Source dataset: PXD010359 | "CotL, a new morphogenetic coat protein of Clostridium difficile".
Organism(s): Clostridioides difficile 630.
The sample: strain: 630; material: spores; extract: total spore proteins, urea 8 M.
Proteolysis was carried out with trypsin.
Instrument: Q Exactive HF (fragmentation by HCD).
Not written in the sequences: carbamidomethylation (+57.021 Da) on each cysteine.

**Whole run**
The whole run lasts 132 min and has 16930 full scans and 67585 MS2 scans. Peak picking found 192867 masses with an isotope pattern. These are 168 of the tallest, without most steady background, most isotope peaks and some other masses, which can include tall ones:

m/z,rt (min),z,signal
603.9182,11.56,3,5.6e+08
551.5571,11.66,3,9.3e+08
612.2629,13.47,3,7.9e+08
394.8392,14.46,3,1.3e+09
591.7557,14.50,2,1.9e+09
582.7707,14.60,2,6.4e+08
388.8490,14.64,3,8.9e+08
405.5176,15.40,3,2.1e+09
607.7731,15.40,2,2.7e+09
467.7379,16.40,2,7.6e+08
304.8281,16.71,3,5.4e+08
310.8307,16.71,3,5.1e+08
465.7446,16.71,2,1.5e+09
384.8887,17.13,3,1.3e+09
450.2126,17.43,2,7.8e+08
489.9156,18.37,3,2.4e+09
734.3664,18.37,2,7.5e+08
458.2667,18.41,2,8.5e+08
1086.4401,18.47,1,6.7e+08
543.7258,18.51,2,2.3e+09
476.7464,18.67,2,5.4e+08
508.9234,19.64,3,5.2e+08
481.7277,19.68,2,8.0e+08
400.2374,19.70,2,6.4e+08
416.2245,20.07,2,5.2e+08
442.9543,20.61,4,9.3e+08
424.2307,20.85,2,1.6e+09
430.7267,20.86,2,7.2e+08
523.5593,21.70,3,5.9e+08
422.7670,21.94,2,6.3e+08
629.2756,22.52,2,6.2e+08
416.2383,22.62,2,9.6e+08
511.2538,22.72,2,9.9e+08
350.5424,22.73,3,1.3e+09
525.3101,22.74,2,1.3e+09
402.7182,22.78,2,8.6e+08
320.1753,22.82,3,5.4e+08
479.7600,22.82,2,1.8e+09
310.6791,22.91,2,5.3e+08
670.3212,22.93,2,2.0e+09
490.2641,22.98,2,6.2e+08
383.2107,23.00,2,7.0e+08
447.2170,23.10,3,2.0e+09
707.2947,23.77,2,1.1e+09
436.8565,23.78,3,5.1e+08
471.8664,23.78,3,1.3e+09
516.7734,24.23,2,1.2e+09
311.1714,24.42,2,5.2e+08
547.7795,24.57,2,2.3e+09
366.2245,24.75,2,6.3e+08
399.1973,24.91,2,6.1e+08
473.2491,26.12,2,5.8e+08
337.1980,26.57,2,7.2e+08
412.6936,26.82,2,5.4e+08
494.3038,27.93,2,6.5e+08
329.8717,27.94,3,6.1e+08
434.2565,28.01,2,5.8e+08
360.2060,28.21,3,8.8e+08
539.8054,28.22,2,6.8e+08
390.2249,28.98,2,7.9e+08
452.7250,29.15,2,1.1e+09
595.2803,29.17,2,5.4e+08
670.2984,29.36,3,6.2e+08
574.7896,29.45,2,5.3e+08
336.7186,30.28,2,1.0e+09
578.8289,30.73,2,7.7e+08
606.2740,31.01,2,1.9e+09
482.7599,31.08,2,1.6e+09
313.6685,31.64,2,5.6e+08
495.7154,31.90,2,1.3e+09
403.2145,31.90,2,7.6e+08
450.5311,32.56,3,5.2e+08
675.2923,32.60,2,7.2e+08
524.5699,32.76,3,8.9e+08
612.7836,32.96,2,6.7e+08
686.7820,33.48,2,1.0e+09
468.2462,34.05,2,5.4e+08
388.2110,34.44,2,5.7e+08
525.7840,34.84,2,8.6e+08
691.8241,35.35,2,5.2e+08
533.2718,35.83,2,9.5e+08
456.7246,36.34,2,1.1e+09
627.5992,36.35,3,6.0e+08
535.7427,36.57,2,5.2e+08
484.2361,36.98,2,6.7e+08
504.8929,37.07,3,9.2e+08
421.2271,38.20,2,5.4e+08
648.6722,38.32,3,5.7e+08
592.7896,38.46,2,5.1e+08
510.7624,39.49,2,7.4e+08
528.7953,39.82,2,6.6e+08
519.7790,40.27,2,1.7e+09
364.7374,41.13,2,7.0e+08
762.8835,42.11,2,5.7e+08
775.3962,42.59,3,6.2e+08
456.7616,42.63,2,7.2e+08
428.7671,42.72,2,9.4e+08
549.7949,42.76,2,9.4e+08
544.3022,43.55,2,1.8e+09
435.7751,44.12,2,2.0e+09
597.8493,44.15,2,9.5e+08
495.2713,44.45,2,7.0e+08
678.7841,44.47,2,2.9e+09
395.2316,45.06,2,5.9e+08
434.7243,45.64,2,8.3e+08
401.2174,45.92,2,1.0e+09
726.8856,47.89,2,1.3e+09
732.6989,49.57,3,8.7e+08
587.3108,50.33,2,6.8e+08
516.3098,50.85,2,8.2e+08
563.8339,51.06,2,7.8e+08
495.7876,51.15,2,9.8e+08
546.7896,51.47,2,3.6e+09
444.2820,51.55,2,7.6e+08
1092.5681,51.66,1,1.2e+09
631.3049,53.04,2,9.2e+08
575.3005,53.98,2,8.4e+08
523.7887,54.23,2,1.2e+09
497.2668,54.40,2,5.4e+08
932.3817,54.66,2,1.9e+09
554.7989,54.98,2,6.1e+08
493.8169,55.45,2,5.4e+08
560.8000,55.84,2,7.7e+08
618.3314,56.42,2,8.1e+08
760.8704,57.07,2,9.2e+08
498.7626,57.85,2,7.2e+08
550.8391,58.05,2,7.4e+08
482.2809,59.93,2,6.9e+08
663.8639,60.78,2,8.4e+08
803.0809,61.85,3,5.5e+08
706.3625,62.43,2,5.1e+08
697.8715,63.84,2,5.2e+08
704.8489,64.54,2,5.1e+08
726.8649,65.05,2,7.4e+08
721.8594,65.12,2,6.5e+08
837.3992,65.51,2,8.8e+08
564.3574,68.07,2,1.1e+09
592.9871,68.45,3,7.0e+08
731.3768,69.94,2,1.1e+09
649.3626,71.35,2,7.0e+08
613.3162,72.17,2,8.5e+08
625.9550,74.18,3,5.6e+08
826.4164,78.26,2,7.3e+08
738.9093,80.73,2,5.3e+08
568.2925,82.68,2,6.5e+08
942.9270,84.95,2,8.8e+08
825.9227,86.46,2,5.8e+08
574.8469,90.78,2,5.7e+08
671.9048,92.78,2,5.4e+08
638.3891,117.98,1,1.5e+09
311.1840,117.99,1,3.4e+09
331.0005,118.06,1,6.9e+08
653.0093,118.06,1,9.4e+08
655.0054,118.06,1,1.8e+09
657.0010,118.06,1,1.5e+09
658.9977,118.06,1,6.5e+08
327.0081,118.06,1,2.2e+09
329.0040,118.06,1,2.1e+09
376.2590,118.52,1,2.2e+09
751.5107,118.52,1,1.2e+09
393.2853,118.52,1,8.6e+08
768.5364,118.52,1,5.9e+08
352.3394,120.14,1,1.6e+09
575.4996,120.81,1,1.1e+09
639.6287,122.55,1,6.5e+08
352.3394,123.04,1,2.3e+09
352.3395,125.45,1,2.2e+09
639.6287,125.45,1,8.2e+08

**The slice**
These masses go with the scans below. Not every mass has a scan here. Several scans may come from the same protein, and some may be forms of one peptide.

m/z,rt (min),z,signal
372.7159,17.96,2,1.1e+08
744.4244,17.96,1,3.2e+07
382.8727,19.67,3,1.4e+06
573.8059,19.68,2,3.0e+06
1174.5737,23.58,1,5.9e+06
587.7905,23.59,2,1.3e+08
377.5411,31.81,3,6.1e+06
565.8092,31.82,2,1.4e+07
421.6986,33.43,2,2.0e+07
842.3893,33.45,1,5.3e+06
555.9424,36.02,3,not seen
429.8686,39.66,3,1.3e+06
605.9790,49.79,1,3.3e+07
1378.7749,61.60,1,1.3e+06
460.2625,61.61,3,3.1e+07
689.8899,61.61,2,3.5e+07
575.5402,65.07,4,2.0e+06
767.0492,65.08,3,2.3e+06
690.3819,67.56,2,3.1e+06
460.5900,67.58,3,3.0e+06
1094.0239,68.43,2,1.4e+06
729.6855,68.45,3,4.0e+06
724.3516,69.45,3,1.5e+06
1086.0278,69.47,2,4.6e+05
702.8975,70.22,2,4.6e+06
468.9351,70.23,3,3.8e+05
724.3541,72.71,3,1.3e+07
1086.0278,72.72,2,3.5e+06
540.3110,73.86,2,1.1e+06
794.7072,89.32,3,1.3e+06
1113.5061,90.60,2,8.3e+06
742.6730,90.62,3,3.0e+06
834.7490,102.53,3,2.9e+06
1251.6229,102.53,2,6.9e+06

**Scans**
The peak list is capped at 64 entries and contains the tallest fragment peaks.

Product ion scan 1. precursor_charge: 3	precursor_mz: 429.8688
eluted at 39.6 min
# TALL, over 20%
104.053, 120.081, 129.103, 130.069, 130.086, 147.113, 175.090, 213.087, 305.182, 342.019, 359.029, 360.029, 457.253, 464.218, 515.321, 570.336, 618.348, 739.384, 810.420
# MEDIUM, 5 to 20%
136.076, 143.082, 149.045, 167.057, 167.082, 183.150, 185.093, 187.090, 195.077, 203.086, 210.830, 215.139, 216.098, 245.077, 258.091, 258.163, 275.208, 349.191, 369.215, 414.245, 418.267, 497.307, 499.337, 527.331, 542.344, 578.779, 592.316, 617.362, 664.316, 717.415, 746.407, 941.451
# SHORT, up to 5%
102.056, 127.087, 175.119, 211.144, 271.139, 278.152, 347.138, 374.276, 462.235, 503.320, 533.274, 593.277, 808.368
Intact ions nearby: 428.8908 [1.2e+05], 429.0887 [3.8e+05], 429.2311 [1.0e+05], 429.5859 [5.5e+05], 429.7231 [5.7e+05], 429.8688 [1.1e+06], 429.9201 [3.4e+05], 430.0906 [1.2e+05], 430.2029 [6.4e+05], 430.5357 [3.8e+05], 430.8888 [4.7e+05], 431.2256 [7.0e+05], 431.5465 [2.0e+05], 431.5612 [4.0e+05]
Proposed sequence: MAGSMAFKDAMK (confidence 99%)
Annotation: Imm-M (104.05); Imm-F (120.08); y1-H2O (129.10); y1-NH3 (130.09); y1 (147.11); a2 (175.09); b2 (203.09); int. AGS (216.10); y2 (278.15); b4 (347.14); y3 (349.19); y8-H2O^2 (462.24); y4 (464.22); y11^2 (578.78); y5 (592.32); y6 (739.38); y7 (810.42); y8 (941.45)

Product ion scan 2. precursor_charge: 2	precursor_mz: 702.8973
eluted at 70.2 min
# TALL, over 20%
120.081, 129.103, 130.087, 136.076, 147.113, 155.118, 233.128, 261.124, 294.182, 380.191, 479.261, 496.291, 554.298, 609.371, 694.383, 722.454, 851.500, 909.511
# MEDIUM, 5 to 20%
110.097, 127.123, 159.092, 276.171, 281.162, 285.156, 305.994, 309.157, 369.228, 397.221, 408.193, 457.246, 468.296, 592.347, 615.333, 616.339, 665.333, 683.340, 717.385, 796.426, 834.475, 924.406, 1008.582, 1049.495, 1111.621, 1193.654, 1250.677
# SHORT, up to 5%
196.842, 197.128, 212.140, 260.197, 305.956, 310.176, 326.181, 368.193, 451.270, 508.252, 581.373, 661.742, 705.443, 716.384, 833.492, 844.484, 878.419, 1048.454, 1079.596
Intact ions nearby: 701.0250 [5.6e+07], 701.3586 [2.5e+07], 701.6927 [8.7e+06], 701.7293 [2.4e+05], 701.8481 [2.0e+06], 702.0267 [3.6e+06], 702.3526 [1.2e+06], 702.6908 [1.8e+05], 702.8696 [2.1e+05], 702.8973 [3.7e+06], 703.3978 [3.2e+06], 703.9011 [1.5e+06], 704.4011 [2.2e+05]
Proposed sequence: [Delta:H(2)C(2)]-KGNAVLLEPYFK (confidence 90%)
Annotation: Imm-F (120.08); a1 (127.12); y1-H2O (129.10); y1-NH3 (130.09); Imm-Y (136.08); y1 (147.11); b1 (155.12); b2 (212.14); int. PY-CO (233.13); int. PY (261.12); y2-H2O (276.17); int. NAV (285.16); y2 (294.18); b3-NH3 (309.16); b3 (326.18); a4 (369.23); b4-NH3 (380.19); b4 (397.22); int. PYF (408.19); y3 (457.25); a5 (468.30); b5-NH3 (479.26); b5 (496.29); y4 (554.30); b6-NH3 (592.35); b6 (609.37); y5-H2O (665.33); y5 (683.34); p-NH3^2 (694.38); b7 (722.45); y6 (796.43); b8-H2O (833.49); b8-NH3 (834.48); b8 (851.50); y7 (909.51); y8 (1008.58); b10 (1111.62); y10 (1193.65); y11 (1250.68)

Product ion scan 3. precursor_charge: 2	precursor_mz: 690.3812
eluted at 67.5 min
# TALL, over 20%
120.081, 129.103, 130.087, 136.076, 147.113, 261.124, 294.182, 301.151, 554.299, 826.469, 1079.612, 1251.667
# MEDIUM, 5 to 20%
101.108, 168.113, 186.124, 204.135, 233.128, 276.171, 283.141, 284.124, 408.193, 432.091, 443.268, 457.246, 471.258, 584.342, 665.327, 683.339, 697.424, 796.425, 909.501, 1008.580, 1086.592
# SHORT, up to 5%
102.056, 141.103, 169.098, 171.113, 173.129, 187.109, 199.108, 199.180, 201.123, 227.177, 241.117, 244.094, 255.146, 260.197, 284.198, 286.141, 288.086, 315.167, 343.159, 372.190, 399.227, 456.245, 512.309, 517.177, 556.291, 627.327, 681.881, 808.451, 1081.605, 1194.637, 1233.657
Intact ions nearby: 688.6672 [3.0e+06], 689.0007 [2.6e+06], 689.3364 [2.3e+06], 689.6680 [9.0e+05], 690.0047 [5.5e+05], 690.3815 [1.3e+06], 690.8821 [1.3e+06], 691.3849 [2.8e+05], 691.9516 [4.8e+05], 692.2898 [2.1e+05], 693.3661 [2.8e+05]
Relative to scan 2, this peptide measures about 25.03 Da lighter. The peaks in common include that scan's y1, y2, y3, y4, y5, y6, y7 and y8. Moved by the same mass: that scan's b3 to 301.15, b4 to 372.19, b5 to 471.26, b6 to 584.34, b7 to 697.42.
Proposed sequence: KGN[Deamidated]AVLLEPYFK (confidence 99%)
Annotation: a1 (101.11); Imm-E (102.06); Imm-F (120.08); y1-H2O (129.10); y1-NH3 (130.09); Imm-Y (136.08); y1 (147.11); b2-H2O (168.11); b2-NH3 (169.10); int. AV (171.11); b2 (186.12); int. LL-CO (199.18); int. LL (227.18); int. PY-CO (233.13); int. GN[Deamidated]A (244.09); int. PY (261.12); y2-H2O (276.17); b3-H2O (283.14); b3-NH3 (284.12); int. AVL (284.20); int. N[Deamidated]AV (286.14); y2 (294.18); b3 (301.15); int. GN[Deamidated]AV (343.16); b4 (372.19); int. N[Deamidated]AVL (399.23); int. PYF (408.19); y3 (457.25); b5 (471.26); y4 (554.30); b6 (584.34); y5-H2O (665.33); y5 (683.34); b7 (697.42); y6 (796.43); b8-H2O (808.45); b8 (826.47); y7 (909.50); y8 (1008.58); y9 (1079.61); b10 (1086.59); y10 (1194.64); b11 (1233.66); y11 (1251.67)

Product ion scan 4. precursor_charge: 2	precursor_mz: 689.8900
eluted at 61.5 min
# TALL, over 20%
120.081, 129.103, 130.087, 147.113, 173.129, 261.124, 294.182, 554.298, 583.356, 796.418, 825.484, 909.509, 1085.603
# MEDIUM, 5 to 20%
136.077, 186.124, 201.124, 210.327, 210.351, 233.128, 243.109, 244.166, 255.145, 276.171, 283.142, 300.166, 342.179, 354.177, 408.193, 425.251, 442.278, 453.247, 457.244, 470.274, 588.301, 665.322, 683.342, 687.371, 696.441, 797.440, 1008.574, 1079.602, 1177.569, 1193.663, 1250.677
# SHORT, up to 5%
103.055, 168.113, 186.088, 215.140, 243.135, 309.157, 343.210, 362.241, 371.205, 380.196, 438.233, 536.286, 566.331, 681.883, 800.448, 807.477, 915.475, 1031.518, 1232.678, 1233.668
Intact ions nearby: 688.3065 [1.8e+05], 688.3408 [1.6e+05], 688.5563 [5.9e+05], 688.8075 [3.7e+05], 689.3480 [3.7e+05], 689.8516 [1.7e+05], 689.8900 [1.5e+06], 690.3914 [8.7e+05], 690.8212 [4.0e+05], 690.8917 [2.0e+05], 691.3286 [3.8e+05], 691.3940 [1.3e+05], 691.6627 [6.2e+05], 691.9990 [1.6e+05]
Compared with scan 3, the neutral mass is about 0.98 Da lighter. Shared peaks include that scan's y2, y3, y4, y5, y6, y7, y8 and y9. Shifted by that mass: that scan's b3 to 300.17, b4 to 371.21, b5 to 470.27, b6 to 583.36, b7 to 696.44.
Proposed sequence: KGNAVLLEPYFK (confidence 99%)
Annotation: Imm-F (120.08); y1-H2O (129.10); y1-NH3 (130.09); Imm-Y (136.08); y1 (147.11); b2-H2O (168.11); int. NA (186.09); b2 (186.12); int. LE-CO (215.14); int. PY-CO (233.13); int. GNA (243.11); int. LE (243.14); int. PY (261.12); y2-H2O (276.17); b3-NH3 (283.14); y2 (294.18); b3 (300.17); int. GNAV (342.18); a4 (343.21); b4-NH3 (354.18); b4 (371.21); int. PYF (408.19); a5 (442.28); b5-NH3 (453.25); y3 (457.24); b5 (470.27); y4-H2O (536.29); y4 (554.30); b6-NH3 (566.33); b6 (583.36); y5-H2O (665.32); y5 (683.34); b7 (696.44); y6 (796.42); b8-H2O (807.48); b8 (825.48); y7 (909.51); y8 (1008.57); y9 (1079.60); b10 (1085.60); y10 (1193.66); b11 (1232.68); y11-NH3 (1233.67); y11 (1250.68)

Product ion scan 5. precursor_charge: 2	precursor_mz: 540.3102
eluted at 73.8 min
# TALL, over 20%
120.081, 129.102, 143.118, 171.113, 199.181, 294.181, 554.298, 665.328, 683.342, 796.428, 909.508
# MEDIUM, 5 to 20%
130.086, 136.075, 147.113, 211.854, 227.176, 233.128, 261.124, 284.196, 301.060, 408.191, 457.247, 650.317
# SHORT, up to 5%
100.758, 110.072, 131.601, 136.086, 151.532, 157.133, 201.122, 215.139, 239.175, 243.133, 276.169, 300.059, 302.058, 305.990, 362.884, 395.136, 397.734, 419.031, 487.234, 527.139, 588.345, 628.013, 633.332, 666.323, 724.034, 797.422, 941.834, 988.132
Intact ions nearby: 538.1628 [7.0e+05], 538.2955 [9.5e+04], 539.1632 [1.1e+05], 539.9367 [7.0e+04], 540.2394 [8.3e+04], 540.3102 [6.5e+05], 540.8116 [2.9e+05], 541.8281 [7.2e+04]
Compared with scan 4, this peptide measures about 299.16 Da lighter. Shared peaks include scan 4's y1, y2, y3, y4, y5, y6 and y7. Moved by the same mass: scan 4's b5 to 171.11 (b2 here), b6 to 284.20 (b3 here).
Proposed sequence: AVLLEPYFK (confidence 99%)
Annotation: Imm-F (120.08); y1-H2O (129.10); y1-NH3 (130.09); Imm-Y (136.08); a2 (143.12); y1 (147.11); b2 (171.11); int. LL-CO (199.18); int. LE-CO (215.14); int. LL (227.18); int. PY-CO (233.13); int. LE (243.13); int. PY (261.12); y2-H2O (276.17); b3 (284.20); y2 (294.18); int. PYF (408.19); y3 (457.25); y4 (554.30); y5-H2O (665.33); y5-NH3 (666.32); y5 (683.34); y6 (796.43); y7 (909.51)

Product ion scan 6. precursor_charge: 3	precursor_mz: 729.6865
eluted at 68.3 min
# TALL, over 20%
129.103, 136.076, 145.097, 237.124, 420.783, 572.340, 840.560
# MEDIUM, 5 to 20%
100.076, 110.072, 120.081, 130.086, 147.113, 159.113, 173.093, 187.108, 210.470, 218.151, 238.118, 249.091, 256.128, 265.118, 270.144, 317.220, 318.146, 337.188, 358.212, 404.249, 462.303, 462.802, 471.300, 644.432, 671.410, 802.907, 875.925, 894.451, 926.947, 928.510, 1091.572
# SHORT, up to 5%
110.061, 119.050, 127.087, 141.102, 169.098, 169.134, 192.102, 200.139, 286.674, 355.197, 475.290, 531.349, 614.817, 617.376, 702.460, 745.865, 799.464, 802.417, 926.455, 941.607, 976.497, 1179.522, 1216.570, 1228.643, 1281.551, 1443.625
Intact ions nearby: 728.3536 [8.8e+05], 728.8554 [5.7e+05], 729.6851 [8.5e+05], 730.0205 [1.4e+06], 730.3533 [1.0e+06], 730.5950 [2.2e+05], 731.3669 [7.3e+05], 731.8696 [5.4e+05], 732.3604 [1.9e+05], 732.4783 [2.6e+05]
Proposed sequence: ATYTM[Oxidation]IFDHYEQVPASVAK (confidence 99%)
Annotation: Imm-H (110.07); Imm-F (120.08); y1-H2O (129.10); y1-NH3 (130.09); Imm-Y (136.08); int. PA-CO (141.10); a2 (145.10); y1 (147.11); y3^2 (159.11); int. PA (169.10); b2 (173.09); int. SV (187.11); y2-H2O (200.14); y2 (218.15); int. TY-CO (237.12); int. PAS-H2O (238.12); int. TM[Oxidation] (249.09); int. PAS (256.13); int. TY (265.12); y6^2 (286.67); y3 (317.22); b3-H2O (318.15); int. VPAS (355.20); y4 (404.25); y5 (475.29); y6 (572.34); y11^2 (614.82); y7 (671.41); y13^2 (745.87); y8 (799.46); y14^2 (802.42); y15^2 (875.93); y16-CH4SO^2 (894.45); y16^2 (926.46); y9 (928.51); y10 (1091.57); y11 (1228.64)

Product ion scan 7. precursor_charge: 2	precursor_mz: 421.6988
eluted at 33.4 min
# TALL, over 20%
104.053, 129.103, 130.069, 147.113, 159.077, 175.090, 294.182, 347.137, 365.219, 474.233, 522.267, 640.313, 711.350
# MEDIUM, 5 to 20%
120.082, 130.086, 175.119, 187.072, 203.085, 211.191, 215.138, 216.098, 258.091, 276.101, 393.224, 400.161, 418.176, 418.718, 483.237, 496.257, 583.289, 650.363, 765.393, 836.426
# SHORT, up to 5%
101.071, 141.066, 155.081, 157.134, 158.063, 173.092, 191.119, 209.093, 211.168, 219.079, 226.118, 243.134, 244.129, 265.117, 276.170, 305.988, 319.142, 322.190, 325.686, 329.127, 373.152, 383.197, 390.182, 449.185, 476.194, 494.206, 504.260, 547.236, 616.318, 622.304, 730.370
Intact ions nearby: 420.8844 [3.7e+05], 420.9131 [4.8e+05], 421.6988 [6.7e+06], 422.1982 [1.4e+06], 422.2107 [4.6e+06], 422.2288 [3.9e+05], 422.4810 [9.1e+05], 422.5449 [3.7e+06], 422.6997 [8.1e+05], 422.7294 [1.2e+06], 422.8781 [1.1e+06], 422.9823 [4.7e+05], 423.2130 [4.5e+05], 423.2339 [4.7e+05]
Compared with scan 1, this peptide measures about 445.20 Da lighter. Shared peaks include scan 1's b2, b4 and y1. Shifted by that mass: that scan's y6 to 294.18 (y2 here), y7 to 365.22 (y3 here), y8 to 496.26 (y4 here).
Proposed sequence: MAGSMAFK (confidence 99%)
Annotation: Imm-M (104.05); Imm-F (120.08); y1-H2O (129.10); y1-NH3 (130.09); y1 (147.11); a2 (175.09); b2 (203.09); int. AGS (216.10); int. SM (219.08); int. GSM-H2O (258.09); int. GSM (276.10); y2-H2O (276.17); y2 (294.18); a4 (319.14); b4-H2O (329.13); b4 (347.14); y3 (365.22); y4 (496.26); y5 (583.29); y6-H2O (622.30); y6 (640.31); y7 (711.35)

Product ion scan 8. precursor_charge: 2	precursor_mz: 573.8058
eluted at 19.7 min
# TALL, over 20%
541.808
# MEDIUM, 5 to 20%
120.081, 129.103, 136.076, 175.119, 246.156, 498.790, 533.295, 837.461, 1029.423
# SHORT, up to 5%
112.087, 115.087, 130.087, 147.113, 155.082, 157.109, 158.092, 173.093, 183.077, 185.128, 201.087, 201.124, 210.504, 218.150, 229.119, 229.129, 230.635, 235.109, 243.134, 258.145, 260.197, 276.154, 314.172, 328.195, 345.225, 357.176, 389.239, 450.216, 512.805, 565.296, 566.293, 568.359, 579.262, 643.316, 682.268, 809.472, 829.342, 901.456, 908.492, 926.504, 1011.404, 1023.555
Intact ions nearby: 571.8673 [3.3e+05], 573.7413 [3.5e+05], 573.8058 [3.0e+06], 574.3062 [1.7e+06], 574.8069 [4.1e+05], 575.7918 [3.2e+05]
Proposed sequence: RGLIQGM[Oxidation]EAR (confidence 90%)
Annotation: Imm-R-NH3 (112.09); y1-H2O (157.11); y1-NH3 (158.09); y1 (175.12); y2-NH3 (229.13); y2 (246.16); p-CH4SO^2 (541.81); p-NH3^2 (565.30); b5 (568.36); y5 (579.26); y6-CH4SO (643.32); b8-CH4SO (837.46); b8 (901.46); b9-CH4SO (908.49); y9-CH4SO (926.50)

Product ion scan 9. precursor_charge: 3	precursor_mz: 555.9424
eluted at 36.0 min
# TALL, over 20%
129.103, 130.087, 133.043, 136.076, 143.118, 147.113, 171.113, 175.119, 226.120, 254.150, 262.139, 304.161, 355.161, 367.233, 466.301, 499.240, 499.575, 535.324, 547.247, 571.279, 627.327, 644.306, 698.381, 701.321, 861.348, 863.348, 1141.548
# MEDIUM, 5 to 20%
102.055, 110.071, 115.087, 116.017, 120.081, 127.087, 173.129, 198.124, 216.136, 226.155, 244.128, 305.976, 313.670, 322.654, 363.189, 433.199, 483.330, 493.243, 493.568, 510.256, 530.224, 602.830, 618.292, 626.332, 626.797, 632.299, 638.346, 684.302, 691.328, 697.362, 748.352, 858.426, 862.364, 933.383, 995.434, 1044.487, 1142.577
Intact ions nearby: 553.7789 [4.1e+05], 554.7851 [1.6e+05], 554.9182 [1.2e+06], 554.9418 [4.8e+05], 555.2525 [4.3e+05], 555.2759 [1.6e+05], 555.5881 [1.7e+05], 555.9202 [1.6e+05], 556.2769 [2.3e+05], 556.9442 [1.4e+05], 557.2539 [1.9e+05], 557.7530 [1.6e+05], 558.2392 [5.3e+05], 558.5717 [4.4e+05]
Proposed sequence: VAPQEPGEGYKFTN[Deamidated]K (confidence 99%)
Annotation: Imm-E (102.06); Imm-F (120.08); y1-H2O (129.10); y1-NH3 (130.09); Imm-Y (136.08); a2 (143.12); y1 (147.11); b2 (171.11); y2-H2O (244.13); y2 (262.14); int. PQE (355.16); y3 (363.19); y13^3 (499.24); y13^3 13C (499.58); y4 (510.26); y10^2 (571.28); y11-H2O^2 (626.80); int. PGEGYK (632.30); y5 (638.35); y12-NH3^2 (691.33); y13^2 (748.35); y7 (858.43); y9 (1044.49); y10 (1141.55)

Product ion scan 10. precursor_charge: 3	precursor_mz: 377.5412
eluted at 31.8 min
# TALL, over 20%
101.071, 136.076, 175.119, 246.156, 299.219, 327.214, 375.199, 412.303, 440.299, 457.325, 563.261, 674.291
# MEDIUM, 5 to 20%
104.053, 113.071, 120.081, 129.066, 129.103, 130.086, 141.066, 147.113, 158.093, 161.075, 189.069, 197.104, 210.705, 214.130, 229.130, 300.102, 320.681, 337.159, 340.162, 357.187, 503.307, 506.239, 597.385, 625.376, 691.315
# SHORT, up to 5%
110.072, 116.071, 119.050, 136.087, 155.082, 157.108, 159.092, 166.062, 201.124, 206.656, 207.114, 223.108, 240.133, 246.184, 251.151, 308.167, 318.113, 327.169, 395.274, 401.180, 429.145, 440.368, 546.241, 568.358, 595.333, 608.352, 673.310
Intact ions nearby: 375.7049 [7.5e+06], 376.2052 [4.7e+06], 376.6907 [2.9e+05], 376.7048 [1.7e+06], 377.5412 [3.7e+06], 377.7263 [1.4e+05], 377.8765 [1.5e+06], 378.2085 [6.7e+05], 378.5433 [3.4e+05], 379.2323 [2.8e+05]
Against scan 8, this peptide measures about 16.00 Da lighter. The peaks in common include scan 8's b5, y1 and y2. Moved by the same mass: scan 8's y5 to 563.26.
Proposed sequence: RGLIQGMEAR (confidence 99%)
Annotation: Imm-Q (101.07); Imm-M (104.05); y1-H2O (157.11); y1-NH3 (158.09); int. GM-CO (161.08); y1 (175.12); int. GM (189.07); b2-NH3 (197.10); b2 (214.13); y2-NH3 (229.13); y2 (246.16); a3 (299.22); int. GME-H2O (300.10); int. GME (318.11); b3 (327.21); y6-H2O^2 (337.16); y3-H2O (357.19); y3 (375.20); a4 (412.30); b4 (440.30); y4 (506.24); y5 (563.26); b5 (568.36); a6 (597.39); b6-NH3 (608.35); b6 (625.38); y6-H2O (673.31); y6-NH3 (674.29); y6 (691.32)

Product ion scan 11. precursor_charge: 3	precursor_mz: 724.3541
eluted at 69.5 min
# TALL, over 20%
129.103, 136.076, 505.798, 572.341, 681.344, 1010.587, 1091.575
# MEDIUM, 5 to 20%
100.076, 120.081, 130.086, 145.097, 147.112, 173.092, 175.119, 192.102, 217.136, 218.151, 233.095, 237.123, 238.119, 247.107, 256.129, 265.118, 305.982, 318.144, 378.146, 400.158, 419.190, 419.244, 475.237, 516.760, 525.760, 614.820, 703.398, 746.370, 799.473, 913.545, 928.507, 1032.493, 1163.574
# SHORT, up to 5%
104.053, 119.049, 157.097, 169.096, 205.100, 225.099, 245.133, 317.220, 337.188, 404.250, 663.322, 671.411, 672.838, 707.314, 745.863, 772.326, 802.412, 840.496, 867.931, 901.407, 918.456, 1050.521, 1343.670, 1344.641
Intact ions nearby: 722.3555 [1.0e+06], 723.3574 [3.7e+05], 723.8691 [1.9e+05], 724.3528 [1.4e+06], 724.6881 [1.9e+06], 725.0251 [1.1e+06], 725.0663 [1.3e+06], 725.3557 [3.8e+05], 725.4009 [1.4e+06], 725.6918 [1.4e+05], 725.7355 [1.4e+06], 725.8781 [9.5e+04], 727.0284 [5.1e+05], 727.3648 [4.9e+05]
Against scan 6, the neutral mass is about 16.00 Da lighter. Recurring here: that scan's y6, y7, y8, y9, y10, y11^2, y13^2 and y14^2. Moved by the same mass, divided by the ion's charge: that scan's y15^2 to 867.93, y16^2 to 918.46.
Proposed sequence: ATYTMIFDHYEQVPASVAK (confidence 99%)
Annotation: Imm-M (104.05); Imm-F (120.08); y1-H2O (129.10); y1-NH3 (130.09); Imm-Y (136.08); a2 (145.10); y1 (147.11); int. PA (169.10); b2 (173.09); int. TM-CO (205.10); int. MI-CO (217.14); y2 (218.15); int. TM (233.10); int. TY-CO (237.12); int. PAS-H2O (238.12); int. MI (245.13); int. TY-H2O (247.11); int. PAS (256.13); int. TY (265.12); y3 (317.22); b3-H2O (318.14); y4 (404.25); b4-H2O (419.19); y6 (572.34); y11^2 (614.82); b6-H2O (663.32); y7 (671.41); y13^2 (745.86); y8 (799.47); y14^2 (802.41); y15^2 (867.93); y16^2 (918.46); y9 (928.51); y18^2 (1050.52); y10 (1091.58); y12 (1343.67)

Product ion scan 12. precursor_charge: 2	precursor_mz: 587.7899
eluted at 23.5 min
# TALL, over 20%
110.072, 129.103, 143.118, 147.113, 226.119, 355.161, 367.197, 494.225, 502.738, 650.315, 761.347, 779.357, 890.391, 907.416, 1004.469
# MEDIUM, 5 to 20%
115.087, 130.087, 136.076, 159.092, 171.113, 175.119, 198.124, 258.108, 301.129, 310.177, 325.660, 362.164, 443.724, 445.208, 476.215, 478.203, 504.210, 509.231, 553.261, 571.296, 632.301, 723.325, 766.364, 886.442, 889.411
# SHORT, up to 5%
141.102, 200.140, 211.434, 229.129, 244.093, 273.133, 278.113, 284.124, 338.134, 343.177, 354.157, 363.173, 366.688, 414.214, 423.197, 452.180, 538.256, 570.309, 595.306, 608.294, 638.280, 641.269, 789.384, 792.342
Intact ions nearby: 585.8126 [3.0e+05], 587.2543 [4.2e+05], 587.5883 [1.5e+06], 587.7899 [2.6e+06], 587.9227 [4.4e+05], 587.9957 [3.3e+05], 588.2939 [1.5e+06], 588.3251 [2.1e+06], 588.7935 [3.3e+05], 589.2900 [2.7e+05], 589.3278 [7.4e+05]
Against scan 9, this peptide measures about 491.24 Da lighter. Recurring here: that scan's b2 and y1. Moved by the same mass, divided by the ion's charge: scan 9's y9 to 553.26 (y5 here), y10 to 650.32 (y6 here), y10^2 to 325.66 (y6^2 here), y13^2 to 502.74 (y9^2 here).
Proposed sequence: VAPQEPGEGYK (confidence 99%)
Annotation: y1-H2O (129.10); y1-NH3 (130.09); Imm-Y (136.08); a2 (143.12); y1 (147.11); b2 (171.11); int. PQ-CO (198.12); int. PQ (226.12); int. GEG (244.09); int. QE (258.11); int. EPG (284.12); y2 (310.18); y6^2 (325.66); int. PQE (355.16); y3 (367.20); y8-H2O^2 (445.21); y9-NH3^2 (494.23); y9^2 (502.74); int. PGEGY (504.21); y10^2 (538.26); y5 (553.26); y6-H2O (632.30); int. PQEPGE (638.28); y6 (650.32); y7-H2O (761.35); y7 (779.36); y8-H2O (889.41); y8-NH3 (890.39); y8 (907.42); y9 (1004.47)

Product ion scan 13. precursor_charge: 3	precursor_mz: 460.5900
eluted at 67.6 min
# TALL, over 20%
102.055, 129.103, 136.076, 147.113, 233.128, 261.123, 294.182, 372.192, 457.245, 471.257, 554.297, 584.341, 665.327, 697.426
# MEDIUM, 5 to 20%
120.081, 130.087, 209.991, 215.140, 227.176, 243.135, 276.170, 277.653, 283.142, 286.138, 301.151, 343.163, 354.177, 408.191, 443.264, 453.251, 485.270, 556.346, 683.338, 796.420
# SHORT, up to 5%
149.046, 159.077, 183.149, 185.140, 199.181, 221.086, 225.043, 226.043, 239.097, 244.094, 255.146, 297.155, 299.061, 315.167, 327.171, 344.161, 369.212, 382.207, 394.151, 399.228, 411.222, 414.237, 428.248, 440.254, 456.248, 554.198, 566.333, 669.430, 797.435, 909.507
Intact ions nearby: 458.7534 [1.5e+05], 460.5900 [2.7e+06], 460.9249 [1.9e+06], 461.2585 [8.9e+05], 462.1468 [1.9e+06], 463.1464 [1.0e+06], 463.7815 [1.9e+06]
The same neutral mass as scan 3, at another charge and at about the same time. Shared peaks include scan 3's b7, y1, y2, y3, y4, y5, y6 and y7.
Proposed sequence: KGN[Deamidated]AVLLEPYFK (confidence 98%)
Annotation: Imm-E (102.06); Imm-F (120.08); y1-H2O (129.10); y1-NH3 (130.09); Imm-Y (136.08); y1 (147.11); int. LL-CO (199.18); int. LE-CO (215.14); int. LL (227.18); int. PY-CO (233.13); int. LE (243.14); int. GN[Deamidated]A (244.09); int. PY (261.12); y2-H2O (276.17); y4^2 (277.65); b3-H2O (283.14); int. N[Deamidated]AV (286.14); y2 (294.18); b3 (301.15); int. GN[Deamidated]AV (343.16); b4-H2O (354.18); b4 (372.19); int. N[Deamidated]AVL (399.23); int. PYF (408.19); a5 (443.26); b5-H2O (453.25); y3 (457.25); b5 (471.26); y4 (554.30); a6 (556.35); b6-H2O (566.33); b6 (584.34); y5-H2O (665.33); a7 (669.43); y5 (683.34); b7 (697.43); y6 (796.42); y7 (909.51)

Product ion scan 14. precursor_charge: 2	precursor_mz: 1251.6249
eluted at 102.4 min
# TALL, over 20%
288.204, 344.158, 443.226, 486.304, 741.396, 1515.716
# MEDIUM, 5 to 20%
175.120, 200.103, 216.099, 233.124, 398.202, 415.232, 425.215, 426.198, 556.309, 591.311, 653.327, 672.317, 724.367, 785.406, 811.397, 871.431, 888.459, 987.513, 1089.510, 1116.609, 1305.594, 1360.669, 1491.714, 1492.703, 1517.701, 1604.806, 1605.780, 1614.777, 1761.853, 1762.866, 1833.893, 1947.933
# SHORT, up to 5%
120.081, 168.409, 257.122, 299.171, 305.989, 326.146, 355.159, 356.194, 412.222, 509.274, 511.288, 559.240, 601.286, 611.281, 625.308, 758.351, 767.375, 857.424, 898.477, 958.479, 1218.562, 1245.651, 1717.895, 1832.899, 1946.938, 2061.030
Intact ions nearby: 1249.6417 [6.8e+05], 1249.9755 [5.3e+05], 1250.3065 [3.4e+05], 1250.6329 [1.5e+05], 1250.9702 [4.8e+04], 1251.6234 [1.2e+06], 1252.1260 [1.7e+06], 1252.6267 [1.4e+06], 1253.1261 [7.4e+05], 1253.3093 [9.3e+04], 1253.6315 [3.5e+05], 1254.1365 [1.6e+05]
Proposed sequence: SGAQVINAFVPLSEMFGYSTDLR (confidence 99%)
Annotation: Imm-F (120.08); y1 (175.12); int. AQ (200.10); b3 (216.10); y2 (288.20); int. AQV (299.17); b4-H2O (326.15); b4 (344.16); int. GAQV (356.19); a5 (415.23); b5-H2O (425.22); b5-NH3 (426.20); b5 (443.23); b6 (556.31); y5 (591.31); b7-NH3 (653.33); b8-NH3 (724.37); b8 (741.40); y13^2 (758.35); y7 (811.40); b9-NH3 (871.43); b9 (888.46); y8 (958.48); b10 (987.51); y9 (1089.51); y10 (1218.56); y11 (1305.59); y13 (1515.72); y14 (1614.78); y15 (1761.85); y15 13C (1762.87); y16 (1832.90); y16 13C (1833.89); y17 (1946.94)

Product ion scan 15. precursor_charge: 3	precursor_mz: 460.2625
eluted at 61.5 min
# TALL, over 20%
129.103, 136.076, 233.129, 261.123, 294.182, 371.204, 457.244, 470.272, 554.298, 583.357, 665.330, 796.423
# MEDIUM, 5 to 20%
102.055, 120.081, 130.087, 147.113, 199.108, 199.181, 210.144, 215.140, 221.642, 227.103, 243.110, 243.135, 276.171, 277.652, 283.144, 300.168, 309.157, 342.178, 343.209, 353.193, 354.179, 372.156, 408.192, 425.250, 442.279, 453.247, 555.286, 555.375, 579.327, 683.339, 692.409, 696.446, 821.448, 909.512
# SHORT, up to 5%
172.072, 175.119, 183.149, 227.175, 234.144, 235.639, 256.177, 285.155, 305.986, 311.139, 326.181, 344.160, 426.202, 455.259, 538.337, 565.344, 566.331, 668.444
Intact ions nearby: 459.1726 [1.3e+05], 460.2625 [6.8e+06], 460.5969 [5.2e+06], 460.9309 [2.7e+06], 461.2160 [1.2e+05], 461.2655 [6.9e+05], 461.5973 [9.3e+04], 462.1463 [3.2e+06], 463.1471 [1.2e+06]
Same neutral mass as scan 4, in a different charge state and at about the same time. Shared peaks include scan 4's b7, y1, y2, y3, y4, y5, y6 and y7.
Proposed sequence: KGNAVLLEPYFK (confidence 99%)
Annotation: Imm-E (102.06); Imm-F (120.08); y1-H2O (129.10); y1-NH3 (130.09); Imm-Y (136.08); y1 (147.11); int. GN (172.07); int. EP-CO (199.11); int. LL-CO (199.18); int. LE-CO (215.14); int. EP (227.10); int. LL (227.18); int. PY-CO (233.13); b5^2 (235.64); int. GNA (243.11); int. LE (243.14); int. PY (261.12); y2-H2O (276.17); y4^2 (277.65); b3-NH3 (283.14); int. NAV (285.16); y2 (294.18); b3 (300.17); int. YF (311.14); y5^2 (342.18); a4 (343.21); b4-H2O (353.19); b4-NH3 (354.18); b4 (371.20); int. PYF (408.19); a5 (442.28); b5-NH3 (453.25); y7^2 (455.26); y3 (457.24); b5 (470.27); y4 (554.30); b6-H2O (565.34); b6-NH3 (566.33); b6 (583.36); y5-H2O (665.33); a7 (668.44); y5 (683.34); b7 (696.45); y6 (796.42); y7 (909.51)

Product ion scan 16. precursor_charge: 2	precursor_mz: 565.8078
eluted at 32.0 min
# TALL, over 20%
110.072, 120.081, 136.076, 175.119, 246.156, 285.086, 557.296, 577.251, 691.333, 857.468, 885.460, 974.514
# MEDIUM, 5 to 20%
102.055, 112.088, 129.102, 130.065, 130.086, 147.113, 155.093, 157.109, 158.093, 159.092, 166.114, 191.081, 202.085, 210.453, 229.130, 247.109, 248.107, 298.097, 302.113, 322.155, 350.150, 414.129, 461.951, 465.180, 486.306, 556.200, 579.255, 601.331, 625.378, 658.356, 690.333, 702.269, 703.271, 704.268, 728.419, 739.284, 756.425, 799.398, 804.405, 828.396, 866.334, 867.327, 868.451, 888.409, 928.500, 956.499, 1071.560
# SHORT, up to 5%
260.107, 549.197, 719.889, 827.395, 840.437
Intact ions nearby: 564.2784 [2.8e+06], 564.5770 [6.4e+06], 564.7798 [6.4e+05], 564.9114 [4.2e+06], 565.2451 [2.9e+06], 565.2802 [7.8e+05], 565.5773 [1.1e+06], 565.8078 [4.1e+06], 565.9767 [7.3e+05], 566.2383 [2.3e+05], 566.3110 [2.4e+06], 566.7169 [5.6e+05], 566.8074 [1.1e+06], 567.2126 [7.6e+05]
Same neutral mass as scan 10, at another charge and at about the same time. Recurring here: that scan's b6, y1 and y2.
Proposed sequence: RGLIQGMEAR (confidence 99%)
Annotation: Imm-E (102.06); Imm-R-NH3 (112.09); y1-H2O (157.11); y1-NH3 (158.09); y1 (175.12); y2-NH3 (229.13); y2 (246.16); p-NH3^2 (557.30); b6 (625.38); a7 (728.42); b7 (756.43); y7 (804.41); a8 (857.47); b8 (885.46); a9 (928.50); b9 (956.50); y9 (974.51)
Likely co-fragmented peptide: HCEGAFYHLGCANR (3+, m/z 564.58): b2 (298.10); y5 (577.25); y6 (690.33); b6 (702.27); y7 (827.40)

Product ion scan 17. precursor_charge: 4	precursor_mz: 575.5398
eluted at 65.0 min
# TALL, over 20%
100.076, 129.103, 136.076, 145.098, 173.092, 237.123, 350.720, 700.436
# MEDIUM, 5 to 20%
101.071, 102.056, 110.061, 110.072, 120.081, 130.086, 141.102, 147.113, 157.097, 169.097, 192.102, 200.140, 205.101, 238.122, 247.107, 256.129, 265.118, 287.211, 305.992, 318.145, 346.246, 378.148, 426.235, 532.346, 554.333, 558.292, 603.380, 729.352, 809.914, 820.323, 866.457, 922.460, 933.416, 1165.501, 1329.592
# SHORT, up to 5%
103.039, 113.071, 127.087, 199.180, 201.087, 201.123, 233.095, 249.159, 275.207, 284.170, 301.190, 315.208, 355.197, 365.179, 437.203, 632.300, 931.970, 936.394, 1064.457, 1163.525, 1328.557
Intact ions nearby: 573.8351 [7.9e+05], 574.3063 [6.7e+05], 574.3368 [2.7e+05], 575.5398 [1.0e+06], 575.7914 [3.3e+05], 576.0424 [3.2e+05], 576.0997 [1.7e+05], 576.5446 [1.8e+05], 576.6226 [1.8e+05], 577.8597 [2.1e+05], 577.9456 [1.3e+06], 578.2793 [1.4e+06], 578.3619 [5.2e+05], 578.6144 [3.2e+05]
Relative to scan 11, this peptide measures about 128.09 Da heavier. The peaks in common include scan 11's b2 and y1. Moved by the same mass, divided by the ion's charge: scan 11's y2 to 346.25 (y3 here), y4 to 532.35 (y5 here), y6 to 700.44 (y7 here), y13^2 to 809.91 (y14^2 here), y14^2 to 866.46 (y15^2 here).
Proposed sequence: ATYTMIFDHYEQVPASVAKK (confidence 99%)
Annotation: Imm-Q (101.07); Imm-E (102.06); Imm-H (110.07); Imm-F (120.08); y1-H2O (129.10); y1-NH3 (130.09); Imm-Y (136.08); int. PA-CO (141.10); a2 (145.10); y1 (147.11); int. PA (169.10); b2 (173.09); int. AK (200.14); int. TM-CO (205.10); int. TM (233.10); int. TY-CO (237.12); int. TY-H2O (247.11); int. PAS (256.13); int. TY (265.12); y2 (275.21); b3-H2O (318.15); y3 (346.25); y7^2 (350.72); int. VPAS (355.20); int. PASVA (426.24); b4 (437.20); y5 (532.35); int. PASVAK (554.33); y6 (603.38); y7 (700.44); y14^2 (809.91); y15^2 (866.46); y16^2 (931.97)

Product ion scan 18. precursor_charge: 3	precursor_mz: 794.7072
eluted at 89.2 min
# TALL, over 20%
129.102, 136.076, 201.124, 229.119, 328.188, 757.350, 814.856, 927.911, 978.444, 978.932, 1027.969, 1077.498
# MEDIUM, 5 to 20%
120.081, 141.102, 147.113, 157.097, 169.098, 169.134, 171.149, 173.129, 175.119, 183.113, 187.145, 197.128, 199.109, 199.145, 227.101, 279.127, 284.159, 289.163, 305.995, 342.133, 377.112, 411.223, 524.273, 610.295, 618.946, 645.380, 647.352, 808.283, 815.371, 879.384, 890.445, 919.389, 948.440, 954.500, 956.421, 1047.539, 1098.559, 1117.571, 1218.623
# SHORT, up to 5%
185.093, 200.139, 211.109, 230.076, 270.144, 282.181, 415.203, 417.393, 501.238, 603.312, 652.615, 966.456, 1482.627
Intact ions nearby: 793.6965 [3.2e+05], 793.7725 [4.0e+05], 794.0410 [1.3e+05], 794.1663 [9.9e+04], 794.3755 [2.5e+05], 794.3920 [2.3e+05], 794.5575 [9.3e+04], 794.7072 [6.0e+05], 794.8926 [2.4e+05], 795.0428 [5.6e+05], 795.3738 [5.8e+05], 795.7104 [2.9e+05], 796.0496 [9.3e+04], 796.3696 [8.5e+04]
Proposed sequence: VEVVTPEDYMGDVMGDLNSRR (confidence 99%)
Annotation: Imm-Y (136.08); int. VV-CO (171.15); y1 (175.12); int. TP (199.11); int. VV (199.15); a2 (201.12); b2-H2O (211.11); int. PE (227.10); b2 (229.12); b3 (328.19); int. PED (342.13); y9^2 (524.27); y11^2 (610.30); y5 (645.38); y13^2 (757.35); y14^2 (814.86); y15^2 (879.38); y16-NH3^2 (919.39); y16^2 (927.91); y18^2 (1027.97); y9 (1047.54); y19^2 (1077.50)

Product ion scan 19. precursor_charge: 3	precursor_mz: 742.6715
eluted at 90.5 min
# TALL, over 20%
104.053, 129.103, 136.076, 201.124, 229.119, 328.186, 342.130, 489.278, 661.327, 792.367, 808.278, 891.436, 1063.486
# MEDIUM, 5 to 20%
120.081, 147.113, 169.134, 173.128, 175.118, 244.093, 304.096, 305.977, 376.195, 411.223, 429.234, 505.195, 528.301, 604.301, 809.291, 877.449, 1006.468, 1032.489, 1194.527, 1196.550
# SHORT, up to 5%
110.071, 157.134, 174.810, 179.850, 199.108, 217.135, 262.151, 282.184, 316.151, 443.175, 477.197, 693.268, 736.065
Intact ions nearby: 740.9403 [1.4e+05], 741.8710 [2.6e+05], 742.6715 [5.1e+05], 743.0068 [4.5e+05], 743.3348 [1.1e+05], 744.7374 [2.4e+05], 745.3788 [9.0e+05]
Relative to scan 18, the neutral mass is about 156.11 Da lighter. Recurring here: scan 18's b2, b3 and y1. Shifted by that mass: scan 18's y5 to 489.28 (y4 here), y9 to 891.44 (y8 here).
Proposed sequence: VEVVTPEDYMGDVMGDLNSR (confidence 95%)
Annotation: Imm-M (104.05); Imm-Y (136.08); y1 (175.12); int. TP (199.11); a2 (201.12); b2 (229.12); y2 (262.15); int. MGD (304.10); b3 (328.19); int. PED (342.13); y3 (376.20); int. EVVT (429.23); int. TPED (443.18); y4 (489.28); int. PEDY (505.20); b5 (528.30); y5 (604.30); y6 (661.33); y7 (792.37); y8 (891.44); y9 (1006.47); b9 (1032.49); y10 (1063.49); y11 (1194.53)

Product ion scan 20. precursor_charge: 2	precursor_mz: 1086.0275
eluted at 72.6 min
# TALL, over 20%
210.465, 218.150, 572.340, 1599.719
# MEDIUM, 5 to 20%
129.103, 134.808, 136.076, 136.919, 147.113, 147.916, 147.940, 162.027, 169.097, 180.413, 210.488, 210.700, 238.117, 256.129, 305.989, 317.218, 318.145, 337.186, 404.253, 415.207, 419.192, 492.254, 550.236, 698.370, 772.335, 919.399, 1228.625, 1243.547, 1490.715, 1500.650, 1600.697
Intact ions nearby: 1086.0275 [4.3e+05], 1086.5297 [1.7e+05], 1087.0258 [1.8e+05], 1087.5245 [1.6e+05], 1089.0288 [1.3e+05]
The same neutral mass as scan 11, in a different charge state, but 3 min later. Shared peaks include that scan's y1, y2, y3, y4 and y6.
Proposed sequence: ATYTMIFDHYEQVPASVAK (confidence 99%)
Annotation: y1-H2O (129.10); Imm-Y (136.08); y1 (147.11); int. PA (169.10); y2 (218.15); int. PAS-H2O (238.12); int. PAS (256.13); y3 (317.22); b3-H2O (318.15); y4 (404.25); b4-H2O (419.19); b5-H2O (550.24); y6 (572.34); b16-NH3^2 (919.40); y11 (1228.63); b10 (1243.55); y13 (1490.72); b12 (1500.65); b13 (1599.72)

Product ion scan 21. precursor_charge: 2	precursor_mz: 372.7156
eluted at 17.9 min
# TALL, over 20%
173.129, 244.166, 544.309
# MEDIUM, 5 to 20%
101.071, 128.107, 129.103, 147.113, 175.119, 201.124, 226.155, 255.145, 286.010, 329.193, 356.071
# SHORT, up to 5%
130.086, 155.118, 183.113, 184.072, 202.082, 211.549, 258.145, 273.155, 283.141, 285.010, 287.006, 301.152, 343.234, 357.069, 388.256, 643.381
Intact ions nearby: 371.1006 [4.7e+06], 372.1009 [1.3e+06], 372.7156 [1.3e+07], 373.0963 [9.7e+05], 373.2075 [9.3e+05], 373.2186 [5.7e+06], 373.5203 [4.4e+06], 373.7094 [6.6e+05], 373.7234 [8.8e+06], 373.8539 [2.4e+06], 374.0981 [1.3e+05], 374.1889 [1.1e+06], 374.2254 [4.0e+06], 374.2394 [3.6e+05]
Proposed sequence: TVGGSVPK (confidence 99%)
Annotation: y1-H2O (129.10); y1-NH3 (130.09); y1 (147.11); a2 (173.13); b2-H2O (183.11); int. GGS-H2O (184.07); b2 (201.12); int. GGS (202.08); y2-H2O (226.16); y2 (244.17); b3 (258.15); int. VGGS (301.15); y3 (343.23); y6 (544.31); y7 (643.38)

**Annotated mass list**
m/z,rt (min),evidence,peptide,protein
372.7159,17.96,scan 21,TVGGSVPK,fusA
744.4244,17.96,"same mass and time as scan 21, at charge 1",TVGGSVPK,fusA
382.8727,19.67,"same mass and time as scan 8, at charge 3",RGLIQGM[Oxidation]EAR,fusA
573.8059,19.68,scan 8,RGLIQGM[Oxidation]EAR,fusA
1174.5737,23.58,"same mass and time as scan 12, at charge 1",VAPQEPGEGYK,fusA
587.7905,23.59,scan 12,VAPQEPGEGYK,fusA
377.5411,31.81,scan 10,RGLIQGMEAR,fusA
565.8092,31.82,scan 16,RGLIQGMEAR,fusA
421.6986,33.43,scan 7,MAGSMAFK,fusA
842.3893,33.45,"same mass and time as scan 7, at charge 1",MAGSMAFK,fusA
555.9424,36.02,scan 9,VAPQEPGEGYKFTN[Deamidated]K,fusA
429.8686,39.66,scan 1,MAGSMAFKDAMK,fusA
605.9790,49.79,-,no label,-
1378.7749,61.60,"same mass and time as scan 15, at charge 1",KGNAVLLEPYFK,fusA
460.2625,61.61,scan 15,KGNAVLLEPYFK,fusA
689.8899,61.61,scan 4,KGNAVLLEPYFK,fusA
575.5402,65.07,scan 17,ATYTMIFDHYEQVPASVAKK,fusA
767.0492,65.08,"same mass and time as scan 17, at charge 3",ATYTMIFDHYEQVPASVAKK,fusA
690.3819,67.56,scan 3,KGN[Deamidated]AVLLEPYFK,fusA
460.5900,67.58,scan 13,KGN[Deamidated]AVLLEPYFK,fusA
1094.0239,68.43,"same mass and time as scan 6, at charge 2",ATYTM[Oxidation]IFDHYEQVPASVAK,fusA
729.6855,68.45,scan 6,ATYTM[Oxidation]IFDHYEQVPASVAK,fusA
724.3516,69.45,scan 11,ATYTMIFDHYEQVPASVAK,fusA
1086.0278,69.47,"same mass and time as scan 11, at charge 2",ATYTMIFDHYEQVPASVAK,fusA
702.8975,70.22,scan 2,[Delta:H(2)C(2)]-KGNAVLLEPYFK,fusA
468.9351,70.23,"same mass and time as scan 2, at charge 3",[Delta:H(2)C(2)]-KGNAVLLEPYFK,fusA
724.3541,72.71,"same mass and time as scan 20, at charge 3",ATYTMIFDHYEQVPASVAK,fusA
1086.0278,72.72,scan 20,ATYTMIFDHYEQVPASVAK,fusA
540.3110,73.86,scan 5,AVLLEPYFK,fusA
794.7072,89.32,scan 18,VEVVTPEDYMGDVMGDLNSRR,fusA
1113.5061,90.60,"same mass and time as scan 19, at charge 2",VEVVTPEDYMGDVMGDLNSR,fusA
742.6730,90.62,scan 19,VEVVTPEDYMGDVMGDLNSR,fusA
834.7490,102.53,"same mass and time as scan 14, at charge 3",SGAQVINAFVPLSEMFGYSTDLR,fusA
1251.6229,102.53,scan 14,SGAQVINAFVPLSEMFGYSTDLR,fusA

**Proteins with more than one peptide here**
- Scans 1, 2, 3, 4, 5, 6, 7, 8, 9, 10, 11, 12, 13, 14, 15, 16, 17, 18, 19, 20 and 21: 13 peptides of Elongation factor G (fusA, Q18CF4). These scans cover residues 511-533, 581-657 and 664-683 of its 688 residues.